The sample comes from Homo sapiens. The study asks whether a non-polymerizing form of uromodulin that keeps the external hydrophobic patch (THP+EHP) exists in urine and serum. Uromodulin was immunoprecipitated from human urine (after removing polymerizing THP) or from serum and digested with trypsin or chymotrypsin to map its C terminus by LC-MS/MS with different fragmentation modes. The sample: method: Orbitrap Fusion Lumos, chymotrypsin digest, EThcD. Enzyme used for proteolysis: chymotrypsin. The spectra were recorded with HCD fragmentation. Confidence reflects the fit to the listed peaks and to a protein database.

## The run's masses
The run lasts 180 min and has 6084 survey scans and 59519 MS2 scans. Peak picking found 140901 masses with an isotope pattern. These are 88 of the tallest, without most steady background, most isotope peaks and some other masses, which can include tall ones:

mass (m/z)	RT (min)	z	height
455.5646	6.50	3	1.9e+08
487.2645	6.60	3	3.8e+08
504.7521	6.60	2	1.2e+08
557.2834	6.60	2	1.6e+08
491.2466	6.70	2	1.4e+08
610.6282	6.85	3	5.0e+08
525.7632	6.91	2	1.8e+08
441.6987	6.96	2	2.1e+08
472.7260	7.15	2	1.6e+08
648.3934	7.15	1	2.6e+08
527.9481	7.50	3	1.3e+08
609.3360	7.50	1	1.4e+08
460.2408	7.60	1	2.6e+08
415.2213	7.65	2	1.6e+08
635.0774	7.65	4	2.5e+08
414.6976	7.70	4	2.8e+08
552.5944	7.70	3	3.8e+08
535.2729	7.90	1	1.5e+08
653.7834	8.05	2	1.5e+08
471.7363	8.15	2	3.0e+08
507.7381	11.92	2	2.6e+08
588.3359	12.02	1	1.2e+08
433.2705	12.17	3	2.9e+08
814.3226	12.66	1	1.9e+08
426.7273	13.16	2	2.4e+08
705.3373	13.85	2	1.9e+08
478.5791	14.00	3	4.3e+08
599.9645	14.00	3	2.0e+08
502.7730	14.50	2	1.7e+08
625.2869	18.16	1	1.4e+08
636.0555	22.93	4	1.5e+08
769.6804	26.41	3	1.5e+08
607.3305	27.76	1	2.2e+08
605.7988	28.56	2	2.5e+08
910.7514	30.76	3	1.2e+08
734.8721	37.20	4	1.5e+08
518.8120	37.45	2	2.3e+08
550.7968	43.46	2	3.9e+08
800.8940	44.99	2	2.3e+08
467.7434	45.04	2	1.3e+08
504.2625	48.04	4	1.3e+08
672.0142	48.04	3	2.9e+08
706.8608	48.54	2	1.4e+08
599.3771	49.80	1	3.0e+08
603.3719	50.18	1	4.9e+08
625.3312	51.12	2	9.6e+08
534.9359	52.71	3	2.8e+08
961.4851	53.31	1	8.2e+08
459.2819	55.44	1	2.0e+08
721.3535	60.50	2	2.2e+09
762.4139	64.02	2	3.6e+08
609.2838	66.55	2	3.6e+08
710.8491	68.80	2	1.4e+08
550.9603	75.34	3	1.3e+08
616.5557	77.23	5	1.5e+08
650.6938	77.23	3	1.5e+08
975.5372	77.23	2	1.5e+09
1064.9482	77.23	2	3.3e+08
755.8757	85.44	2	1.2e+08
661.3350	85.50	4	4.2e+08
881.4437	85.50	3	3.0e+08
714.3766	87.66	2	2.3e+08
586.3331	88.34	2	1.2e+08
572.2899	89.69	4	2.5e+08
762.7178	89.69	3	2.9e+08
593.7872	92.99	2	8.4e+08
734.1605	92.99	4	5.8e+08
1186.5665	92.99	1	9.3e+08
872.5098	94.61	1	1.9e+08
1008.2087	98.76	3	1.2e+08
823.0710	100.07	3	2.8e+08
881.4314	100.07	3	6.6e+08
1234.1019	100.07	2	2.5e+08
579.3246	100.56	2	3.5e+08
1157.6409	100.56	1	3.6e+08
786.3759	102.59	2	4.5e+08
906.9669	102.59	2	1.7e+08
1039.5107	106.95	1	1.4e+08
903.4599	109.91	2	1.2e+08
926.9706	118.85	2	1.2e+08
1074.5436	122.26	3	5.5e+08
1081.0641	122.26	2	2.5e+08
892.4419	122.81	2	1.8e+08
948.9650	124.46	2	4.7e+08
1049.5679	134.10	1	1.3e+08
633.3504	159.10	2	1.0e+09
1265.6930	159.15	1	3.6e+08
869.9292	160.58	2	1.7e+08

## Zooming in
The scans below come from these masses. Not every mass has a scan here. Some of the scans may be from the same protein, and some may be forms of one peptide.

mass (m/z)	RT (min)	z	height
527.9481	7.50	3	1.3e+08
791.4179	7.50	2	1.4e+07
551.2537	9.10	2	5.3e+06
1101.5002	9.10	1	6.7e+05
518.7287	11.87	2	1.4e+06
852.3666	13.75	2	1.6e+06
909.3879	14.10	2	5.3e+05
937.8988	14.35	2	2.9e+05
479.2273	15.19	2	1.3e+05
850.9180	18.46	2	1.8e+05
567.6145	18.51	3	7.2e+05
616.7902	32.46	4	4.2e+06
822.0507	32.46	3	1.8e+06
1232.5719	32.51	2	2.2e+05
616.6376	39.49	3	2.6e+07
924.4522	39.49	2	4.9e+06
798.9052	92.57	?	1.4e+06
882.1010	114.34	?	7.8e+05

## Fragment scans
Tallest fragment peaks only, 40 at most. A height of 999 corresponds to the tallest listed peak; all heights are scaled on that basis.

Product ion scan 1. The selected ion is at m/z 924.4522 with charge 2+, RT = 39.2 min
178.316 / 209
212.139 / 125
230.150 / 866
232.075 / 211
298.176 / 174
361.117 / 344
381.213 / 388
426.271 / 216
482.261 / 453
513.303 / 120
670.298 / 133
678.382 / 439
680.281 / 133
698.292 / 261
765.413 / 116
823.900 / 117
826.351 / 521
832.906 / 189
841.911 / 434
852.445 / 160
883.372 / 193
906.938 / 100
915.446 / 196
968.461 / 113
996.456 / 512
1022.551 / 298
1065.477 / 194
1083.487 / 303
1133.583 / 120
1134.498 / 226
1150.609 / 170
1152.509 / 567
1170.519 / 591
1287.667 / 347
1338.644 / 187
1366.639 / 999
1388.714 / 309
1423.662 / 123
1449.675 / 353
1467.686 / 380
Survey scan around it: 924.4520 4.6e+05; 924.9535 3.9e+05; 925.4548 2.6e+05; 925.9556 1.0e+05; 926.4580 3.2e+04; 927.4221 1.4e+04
Assigned peaks: b13 = 1366.64; internal TK = 230.15; b11 = 1170.52; b11-H2O = 1152.51; b7 = 826.35; b9 = 996.46; y4 = 482.26; y6 = 678.38; b16 2+ = 841.91; y3 = 381.21; b14 = 1467.69; b14-H2O = 1449.68; y12 = 1287.67; b3 = 361.12; y13 = 1388.71; b10 = 1083.49; y10 = 1022.55; b6 = 698.29; internal PVTK = 426.27; b2 = 232.08; prec-H2O 2+ = 915.45; b10-H2O = 1065.48; b8 = 883.37; b16-H2O 2+ = 832.91; a13 = 1338.64; internal PVT = 298.18; y11 = 1150.61; y8 = 852.45; a6 = 670.30; b6-H2O = 680.28; internal TK-H2O = 212.14; y11-NH3 = 1133.58; internal PVTKS = 513.30; y7 = 765.41; a9 = 968.46
Leading candidate: AC(cam)EVTHQGLSSPVTKSF (0.99)
Source protein: Immunoglobulin kappa light chain (P0DOX7) (or a close relative)

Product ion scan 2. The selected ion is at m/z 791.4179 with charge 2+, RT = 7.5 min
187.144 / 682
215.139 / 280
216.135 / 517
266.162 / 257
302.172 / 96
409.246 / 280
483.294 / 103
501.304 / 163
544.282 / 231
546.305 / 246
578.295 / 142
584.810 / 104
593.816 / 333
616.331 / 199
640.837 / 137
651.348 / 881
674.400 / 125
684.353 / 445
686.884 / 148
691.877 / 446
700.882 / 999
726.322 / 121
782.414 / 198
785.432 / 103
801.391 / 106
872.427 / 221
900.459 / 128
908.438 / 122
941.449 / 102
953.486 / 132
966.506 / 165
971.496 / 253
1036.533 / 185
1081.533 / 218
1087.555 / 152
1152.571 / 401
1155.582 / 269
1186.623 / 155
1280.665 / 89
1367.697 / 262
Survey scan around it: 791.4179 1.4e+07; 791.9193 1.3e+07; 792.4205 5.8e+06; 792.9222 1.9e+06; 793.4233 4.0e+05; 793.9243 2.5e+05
Assigned peaks: b12 2+ = 700.88; b11 2+ = 651.35; a2 = 187.14; internal SK = 216.14; b12-H2O 2+ = 691.88; y11 2+ = 684.35; y9 = 1152.57; b2 = 215.14; y3 = 409.25; b10-H2O = 1155.58; y11 = 1367.70; internal KH = 266.16; y4 = 546.31; y8 = 1081.53; b6 = 616.33; prec-H2O 2+ = 782.41; b9 = 1036.53; y7 = 966.51; b5 = 501.30; b10-H2O 2+ = 578.30; y10 2+ = 640.84; y5 = 674.40; b8 = 908.44; b5-H2O = 483.29; y6-H2O = 785.43; b3 = 302.17; y10 = 1280.67
Leading candidate: TLSKADYEKHKVY (0.99)
Source protein: Immunoglobulin kappa light chain (P0DOX7) (or a close relative)

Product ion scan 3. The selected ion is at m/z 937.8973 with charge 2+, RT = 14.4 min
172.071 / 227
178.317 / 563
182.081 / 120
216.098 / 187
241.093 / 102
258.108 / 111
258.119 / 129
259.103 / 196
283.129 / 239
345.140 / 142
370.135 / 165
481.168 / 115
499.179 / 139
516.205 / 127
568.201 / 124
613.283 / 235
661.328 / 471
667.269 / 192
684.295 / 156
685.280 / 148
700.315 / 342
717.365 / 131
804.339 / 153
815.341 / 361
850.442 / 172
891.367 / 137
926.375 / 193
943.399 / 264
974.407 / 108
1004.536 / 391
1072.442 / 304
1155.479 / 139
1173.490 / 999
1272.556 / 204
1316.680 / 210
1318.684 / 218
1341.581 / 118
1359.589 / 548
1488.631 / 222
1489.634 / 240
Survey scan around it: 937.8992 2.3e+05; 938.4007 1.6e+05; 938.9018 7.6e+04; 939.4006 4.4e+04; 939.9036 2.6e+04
Assigned peaks: y10 = 1173.49; y12 = 1359.59; y7 = 815.34; y6 = 700.32; y9 = 1072.44; y8 = 943.40; y13 isotope = 1489.63; y2 = 283.13; y5 = 613.28; b2 = 172.07; y13 = 1488.63; y11 = 1272.56; b3 = 259.10; y8-NH3 = 926.38; internal SQ = 216.10; b4-NH3 = 370.14; b7-H2O = 684.30; b7-NH3 = 685.28; internal SQE = 345.14; y10-H2O = 1155.48; b5-NH3 = 499.18; b5 = 516.21; y1 = 182.08; y12-H2O = 1341.58; internal QE = 258.11; b3-H2O = 241.09
Leading candidate: GNSQESVTEQDSKDSTY (0.99)
Source protein: Immunoglobulin kappa light chain (P0DOX7) (or a close relative)

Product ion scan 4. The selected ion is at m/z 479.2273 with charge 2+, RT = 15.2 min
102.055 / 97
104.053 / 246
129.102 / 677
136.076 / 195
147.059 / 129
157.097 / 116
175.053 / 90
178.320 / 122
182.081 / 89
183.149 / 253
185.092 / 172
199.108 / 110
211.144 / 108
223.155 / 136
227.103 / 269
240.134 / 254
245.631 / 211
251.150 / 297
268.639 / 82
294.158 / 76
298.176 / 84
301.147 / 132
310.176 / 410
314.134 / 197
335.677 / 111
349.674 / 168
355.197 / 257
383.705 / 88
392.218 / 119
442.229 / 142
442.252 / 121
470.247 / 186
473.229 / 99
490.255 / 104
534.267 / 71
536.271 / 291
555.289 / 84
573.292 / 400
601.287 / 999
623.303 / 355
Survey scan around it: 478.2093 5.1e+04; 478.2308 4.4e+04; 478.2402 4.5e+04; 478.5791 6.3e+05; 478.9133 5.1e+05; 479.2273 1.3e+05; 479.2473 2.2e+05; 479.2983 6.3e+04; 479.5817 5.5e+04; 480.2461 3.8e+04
Assigned peaks: no assignments
Leading candidate: none found

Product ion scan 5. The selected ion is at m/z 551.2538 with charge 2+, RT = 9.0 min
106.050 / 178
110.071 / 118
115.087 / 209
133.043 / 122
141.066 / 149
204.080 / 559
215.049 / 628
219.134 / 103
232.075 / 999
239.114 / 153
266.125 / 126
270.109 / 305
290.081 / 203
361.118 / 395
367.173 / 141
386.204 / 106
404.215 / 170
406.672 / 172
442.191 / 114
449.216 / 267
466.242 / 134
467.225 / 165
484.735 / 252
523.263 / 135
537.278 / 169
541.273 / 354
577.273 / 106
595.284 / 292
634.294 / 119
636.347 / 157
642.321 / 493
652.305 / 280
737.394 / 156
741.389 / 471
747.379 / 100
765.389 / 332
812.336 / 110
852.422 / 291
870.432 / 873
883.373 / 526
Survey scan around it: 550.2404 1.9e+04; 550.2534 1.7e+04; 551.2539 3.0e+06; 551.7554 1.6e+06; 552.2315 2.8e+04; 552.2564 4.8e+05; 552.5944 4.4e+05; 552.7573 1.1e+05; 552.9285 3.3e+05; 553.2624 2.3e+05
Relative to scan 1, this peptide measures about 746.40 Da lighter. The peaks in common include scan 1's b2, b3 and b8. Moved by the same mass: that scan's y8 to 106.05 (y1 here), y11 to 404.22 (y4 here), y12 to 541.27 (y5 here), y13 to 642.32 (y6 here).
Assigned peaks: b2 = 232.08; y8 = 870.43; a2 = 204.08; b8 = 883.37; y6 = 642.32; y7 = 741.39; b3 = 361.12; y5 = 541.27; y8-H2O = 852.42; internal C(cam)E = 290.08; y1 = 106.05; y4 = 404.22; internal EVTH = 467.23; internal TH = 239.11; internal THQ = 367.17; y5-H2O = 523.26; internal VTHQ = 466.24; internal HQ = 266.13; immonium C(cam) = 133.04; immonium H = 110.07; b8 2+ = 442.19; y4-H2O = 386.20; y2 = 219.13
Leading candidate: AC(cam)EVTHQGLS (0.99)
Source protein: Immunoglobulin kappa light chain (P0DOX7) (or a close relative)

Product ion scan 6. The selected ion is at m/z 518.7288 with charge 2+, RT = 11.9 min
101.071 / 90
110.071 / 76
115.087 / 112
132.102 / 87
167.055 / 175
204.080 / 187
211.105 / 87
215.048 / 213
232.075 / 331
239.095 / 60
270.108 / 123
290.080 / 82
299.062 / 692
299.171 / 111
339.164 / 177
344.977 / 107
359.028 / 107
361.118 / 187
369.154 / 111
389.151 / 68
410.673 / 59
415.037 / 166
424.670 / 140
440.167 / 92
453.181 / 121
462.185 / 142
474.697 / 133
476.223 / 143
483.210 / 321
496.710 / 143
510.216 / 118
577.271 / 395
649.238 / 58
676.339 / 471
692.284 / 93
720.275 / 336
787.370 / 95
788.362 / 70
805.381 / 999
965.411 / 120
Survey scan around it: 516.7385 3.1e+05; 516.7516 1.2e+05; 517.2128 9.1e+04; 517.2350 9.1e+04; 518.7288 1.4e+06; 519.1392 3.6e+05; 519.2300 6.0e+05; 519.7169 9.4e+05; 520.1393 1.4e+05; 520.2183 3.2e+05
Assigned peaks: no assignments
Leading candidate: no confident match

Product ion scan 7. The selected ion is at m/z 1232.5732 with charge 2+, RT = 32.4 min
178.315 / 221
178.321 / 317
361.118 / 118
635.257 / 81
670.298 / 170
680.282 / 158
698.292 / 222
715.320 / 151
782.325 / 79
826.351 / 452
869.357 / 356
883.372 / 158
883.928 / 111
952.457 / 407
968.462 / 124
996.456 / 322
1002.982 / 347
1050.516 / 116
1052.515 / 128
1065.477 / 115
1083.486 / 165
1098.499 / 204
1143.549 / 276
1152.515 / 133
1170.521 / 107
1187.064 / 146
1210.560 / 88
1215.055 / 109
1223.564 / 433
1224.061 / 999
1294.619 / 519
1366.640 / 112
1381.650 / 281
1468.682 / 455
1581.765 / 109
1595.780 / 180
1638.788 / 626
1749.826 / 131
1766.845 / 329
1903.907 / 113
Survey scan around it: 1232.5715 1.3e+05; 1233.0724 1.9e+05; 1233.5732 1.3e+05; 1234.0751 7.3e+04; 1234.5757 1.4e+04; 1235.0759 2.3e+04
Compared with scan 1, the neutral mass is about 616.24 Da heavier. Shared peaks include that scan's b3, b6, b7, b8, b9, b10, b11 and b13. Moved by the same mass: scan 1's y4 to 1098.50 (y9 here), y6 to 1294.62 (y11 here), y7 to 1381.65 (y12 here), y8 to 1468.68 (y13 here), y10 to 1638.79 (y15 here).
Assigned peaks: prec-NH3 2+ = 1224.06; y15 = 1638.79; y11 = 1294.62; y13 = 1468.68; b7 = 826.35; prec-H2O 2+ = 1223.56; y17 2+ = 952.46; y7 = 869.36; y18 2+ = 1002.98; y16 = 1766.85; b9 = 996.46; y12 = 1381.65; b21 2+ = 1143.55; b6 = 698.29; y9 = 1098.50; b15 = 1595.78; a6 = 670.30; b10 = 1083.49; b8 = 883.37; b6-H2O = 680.28; b11-H2O = 1152.52; y16-NH3 = 1749.83; y19 2+ = 1052.52; a9 = 968.46; b3 = 361.12; b19 2+ = 1050.52; b10-H2O = 1065.48; y17 = 1903.91; b13 = 1366.64; y16 2+ = 883.93; y14 = 1581.77; b11 = 1170.52; y5 = 635.26; y6 = 782.33
Leading candidate: AC(cam)EVTHQGLSSPVTKSFNRGEC(cam) (0.99)
Source protein: Immunoglobulin kappa light chain (P0DOX7) (or a close relative)

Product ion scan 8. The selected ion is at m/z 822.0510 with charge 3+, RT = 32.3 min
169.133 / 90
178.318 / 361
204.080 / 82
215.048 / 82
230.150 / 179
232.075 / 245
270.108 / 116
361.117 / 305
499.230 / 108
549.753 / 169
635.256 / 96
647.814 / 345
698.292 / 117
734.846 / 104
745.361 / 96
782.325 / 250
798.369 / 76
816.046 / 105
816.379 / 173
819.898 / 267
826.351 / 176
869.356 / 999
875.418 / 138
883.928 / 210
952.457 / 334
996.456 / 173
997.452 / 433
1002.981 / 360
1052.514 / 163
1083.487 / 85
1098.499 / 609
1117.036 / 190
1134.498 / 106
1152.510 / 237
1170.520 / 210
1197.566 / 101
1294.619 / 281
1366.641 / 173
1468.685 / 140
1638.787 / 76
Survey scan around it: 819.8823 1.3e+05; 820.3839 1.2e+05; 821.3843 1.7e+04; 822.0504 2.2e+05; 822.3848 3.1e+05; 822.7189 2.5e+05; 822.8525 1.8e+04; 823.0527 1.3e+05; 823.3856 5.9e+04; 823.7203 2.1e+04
The same neutral mass as scan 7, at another charge and at about the same time. Shared peaks include that scan's y9, y11, y13, y15, y16 2+, y17 2+, y18 2+ and y19 2+.
Assigned peaks: y7 = 869.36; y9 = 1098.50; y8 = 997.45; y18 2+ = 1002.98; y11 2+ = 647.81; y17 2+ = 952.46; b3 = 361.12; y11 = 1294.62; y15 2+ = 819.90; y6 = 782.33; b2 = 232.08; b11-H2O = 1152.51; b11 = 1170.52; y16 2+ = 883.93; y20 2+ = 1117.04; internal TK = 230.15; b7 = 826.35; prec-NH3 3+ = 816.38; b9 = 996.46; b13 = 1366.64; y9 2+ = 549.75; y19 2+ = 1052.51; y13 = 1468.69; y16-NH3 2+ = 875.42; b6 = 698.29; y8 2+ = 499.23; prec-H2O 3+ = 816.05; y13 2+ = 734.85; y10 = 1197.57; y5 = 635.26; b10 = 1083.49; a2 = 204.08; y21 3+ = 798.37; y15 = 1638.79
Leading candidate: AC(cam)EVTHQGLSSPVTKSFNRGEC(cam) (0.99)
Source protein: Immunoglobulin kappa light chain (P0DOX7) (or a close relative)

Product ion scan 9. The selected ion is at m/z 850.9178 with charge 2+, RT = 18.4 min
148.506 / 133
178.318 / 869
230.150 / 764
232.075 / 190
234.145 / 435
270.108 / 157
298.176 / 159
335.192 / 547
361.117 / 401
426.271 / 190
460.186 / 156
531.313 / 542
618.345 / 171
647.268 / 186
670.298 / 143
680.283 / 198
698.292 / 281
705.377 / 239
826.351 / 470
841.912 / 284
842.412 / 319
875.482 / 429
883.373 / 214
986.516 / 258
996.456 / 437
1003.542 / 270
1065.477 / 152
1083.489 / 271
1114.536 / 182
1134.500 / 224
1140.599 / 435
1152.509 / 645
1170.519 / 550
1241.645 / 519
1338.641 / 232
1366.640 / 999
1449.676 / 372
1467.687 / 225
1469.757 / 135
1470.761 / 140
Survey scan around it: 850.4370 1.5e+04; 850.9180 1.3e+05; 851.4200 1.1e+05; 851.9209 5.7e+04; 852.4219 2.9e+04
Relative to scan 1, the neutral mass is about 147.07 Da lighter. The peaks in common include scan 1's b6, b7, b8, b9, b10, b11, b13 and b14. Shifted by that mass: scan 1's y3 to 234.15 (y2 here), y4 to 335.19 (y3 here), y6 to 531.31 (y5 here), y7 to 618.35 (y6 here), y8 to 705.38 (y7 here).
Assigned peaks: b13 = 1366.64; internal TK = 230.15; b11-H2O = 1152.51; b11 = 1170.52; y3 = 335.19; y5 = 531.31; y12 = 1241.65; b7 = 826.35; b9 = 996.46; y11 = 1140.60; y2 = 234.15; y9 = 875.48; b3 = 361.12; b14-H2O = 1449.68; prec-H2O 2+ isotope = 842.41; prec-H2O 2+ = 841.91; b6 = 698.29; b10 = 1083.49; y10 = 1003.54; y10-NH3 = 986.52; y7 = 705.38; a13 = 1338.64; b14 = 1467.69; b8 = 883.37; b6-H2O = 680.28; b2 = 232.08; internal PVTK = 426.27; y6 = 618.35; internal PVT = 298.18; b4 = 460.19; b10-H2O = 1065.48; a6 = 670.30; y14 isotope = 1470.76; y14 = 1469.76
Leading candidate: AC(cam)EVTHQGLSSPVTKS (0.99)
Source protein: Immunoglobulin kappa light chain (P0DOX7) (or a close relative)

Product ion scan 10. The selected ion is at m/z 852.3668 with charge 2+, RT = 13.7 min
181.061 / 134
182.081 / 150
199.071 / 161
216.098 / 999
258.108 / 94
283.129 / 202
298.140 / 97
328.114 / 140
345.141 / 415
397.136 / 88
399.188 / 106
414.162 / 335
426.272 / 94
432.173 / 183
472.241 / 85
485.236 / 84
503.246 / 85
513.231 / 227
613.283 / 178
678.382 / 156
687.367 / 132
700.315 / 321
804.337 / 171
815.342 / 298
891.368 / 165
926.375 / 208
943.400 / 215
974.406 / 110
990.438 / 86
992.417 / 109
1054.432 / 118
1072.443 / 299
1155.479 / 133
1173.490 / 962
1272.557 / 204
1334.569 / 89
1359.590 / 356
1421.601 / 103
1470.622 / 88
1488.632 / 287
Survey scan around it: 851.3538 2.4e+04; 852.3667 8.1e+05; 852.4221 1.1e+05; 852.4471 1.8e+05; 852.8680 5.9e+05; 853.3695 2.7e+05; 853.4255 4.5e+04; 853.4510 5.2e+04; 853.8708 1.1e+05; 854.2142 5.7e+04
Compared with scan 3, this peptide measures about 171.06 Da lighter. The peaks in common include that scan's y6, y7, y8, y9, y10, y11, y12 and y13. Moved by the same mass: that scan's b5 to 345.14 (b3 here).
Assigned peaks: b2 = 216.10; y10 = 1173.49; b3 = 345.14; y12 = 1359.59; b4-H2O = 414.16; y6 = 700.32; y9 = 1072.44; y7 = 815.34; y13 = 1488.63; b5-H2O = 513.23; y8 = 943.40; y8-NH3 = 926.38; y11 = 1272.56; y2 = 283.13; b4 = 432.17; y5 = 613.28; b2-NH3 = 199.07; y1 = 182.08; b3-NH3 = 328.11; y10-H2O = 1155.48; y9-H2O = 1054.43; b13 = 1421.60; internal QE = 258.11; b12 = 1334.57; y13-H2O = 1470.62
Leading candidate: SQESVTEQDSKDSTY (0.99)
Source protein: Immunoglobulin kappa light chain (P0DOX7) (or a close relative)

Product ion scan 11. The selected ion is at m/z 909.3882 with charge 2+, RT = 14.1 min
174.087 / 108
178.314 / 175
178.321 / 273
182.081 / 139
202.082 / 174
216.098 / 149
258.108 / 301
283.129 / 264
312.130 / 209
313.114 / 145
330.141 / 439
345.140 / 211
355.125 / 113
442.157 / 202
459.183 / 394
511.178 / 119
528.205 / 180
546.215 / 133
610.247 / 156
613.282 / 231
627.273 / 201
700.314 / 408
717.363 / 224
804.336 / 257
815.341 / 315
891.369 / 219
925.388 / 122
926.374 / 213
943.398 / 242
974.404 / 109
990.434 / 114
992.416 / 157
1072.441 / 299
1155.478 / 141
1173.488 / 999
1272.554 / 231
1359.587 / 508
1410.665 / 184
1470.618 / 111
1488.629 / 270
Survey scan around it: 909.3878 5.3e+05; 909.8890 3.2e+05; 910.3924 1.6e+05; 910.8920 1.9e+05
Relative to scan 3, the neutral mass is about 57.02 Da lighter. The peaks in common include that scan's y6, y7, y8, y9, y10, y11, y12 and y13. Moved by the same mass: scan 3's b3 to 202.08 (b2 here), b5 to 459.18 (b4 here).
Assigned peaks: y10 = 1173.49; y12 = 1359.59; b3 = 330.14; y6 = 700.31; b4 = 459.18; y7 = 815.34; internal QE = 258.11; y9 = 1072.44; y13 = 1488.63; y2 = 283.13; y8 = 943.40; y11 = 1272.55; y5 = 613.28; y8-NH3 = 926.37; internal SQE = 345.14; b3-H2O = 312.13; b4-NH3 = 442.16; b6-H2O = 627.27; b5-H2O = 528.21; b2 = 202.08; internal SQ = 216.10; b3-NH3 = 313.11; y10-H2O = 1155.48; y1 = 182.08; b5 = 546.22; y8-H2O = 925.39; y13-H2O = 1470.62; a2 = 174.09
Leading candidate: NSQESVTEQDSKDSTY (0.99)
Source protein: Immunoglobulin kappa light chain (P0DOX7) (or a close relative)

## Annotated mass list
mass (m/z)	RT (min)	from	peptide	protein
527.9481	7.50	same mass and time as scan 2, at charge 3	TLSKADYEKHKVY	Immunoglobulin kappa light chain (P0DOX7) (or a close relative)
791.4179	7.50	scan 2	TLSKADYEKHKVY	Immunoglobulin kappa light chain (P0DOX7) (or a close relative)
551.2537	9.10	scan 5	AC(cam)EVTHQGLS	Immunoglobulin kappa light chain (P0DOX7) (or a close relative)
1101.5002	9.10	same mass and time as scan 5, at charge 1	AC(cam)EVTHQGLS	Immunoglobulin kappa light chain (P0DOX7) (or a close relative)
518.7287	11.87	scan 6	unknown	-
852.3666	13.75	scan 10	SQESVTEQDSKDSTY	Immunoglobulin kappa light chain (P0DOX7) (or a close relative)
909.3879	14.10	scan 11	NSQESVTEQDSKDSTY	Immunoglobulin kappa light chain (P0DOX7) (or a close relative)
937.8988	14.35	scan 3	GNSQESVTEQDSKDSTY	Immunoglobulin kappa light chain (P0DOX7) (or a close relative)
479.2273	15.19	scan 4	unknown	-
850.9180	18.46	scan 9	AC(cam)EVTHQGLSSPVTKS	Immunoglobulin kappa light chain (P0DOX7) (or a close relative)
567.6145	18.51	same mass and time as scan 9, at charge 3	AC(cam)EVTHQGLSSPVTKS	Immunoglobulin kappa light chain (P0DOX7) (or a close relative)
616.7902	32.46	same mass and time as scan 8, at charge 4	AC(cam)EVTHQGLSSPVTKSFNRGEC(cam)	Immunoglobulin kappa light chain (P0DOX7) (or a close relative)
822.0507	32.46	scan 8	AC(cam)EVTHQGLSSPVTKSFNRGEC(cam)	Immunoglobulin kappa light chain (P0DOX7) (or a close relative)
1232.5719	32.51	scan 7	AC(cam)EVTHQGLSSPVTKSFNRGEC(cam)	Immunoglobulin kappa light chain (P0DOX7) (or a close relative)
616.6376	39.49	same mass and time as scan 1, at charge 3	AC(cam)EVTHQGLSSPVTKSF	Immunoglobulin kappa light chain (P0DOX7) (or a close relative)
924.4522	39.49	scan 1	AC(cam)EVTHQGLSSPVTKSF	Immunoglobulin kappa light chain (P0DOX7) (or a close relative)
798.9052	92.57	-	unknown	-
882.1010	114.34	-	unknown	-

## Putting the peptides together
- Scans 1, 2, 3, 5, 7, 8, 9, 10 and 11: 8 peptides of Immunoglobulin kappa light chain (P0DOX7). These scans cover residues 157-173 and 180-214 of its 214 residues. Each could also come from a close relative.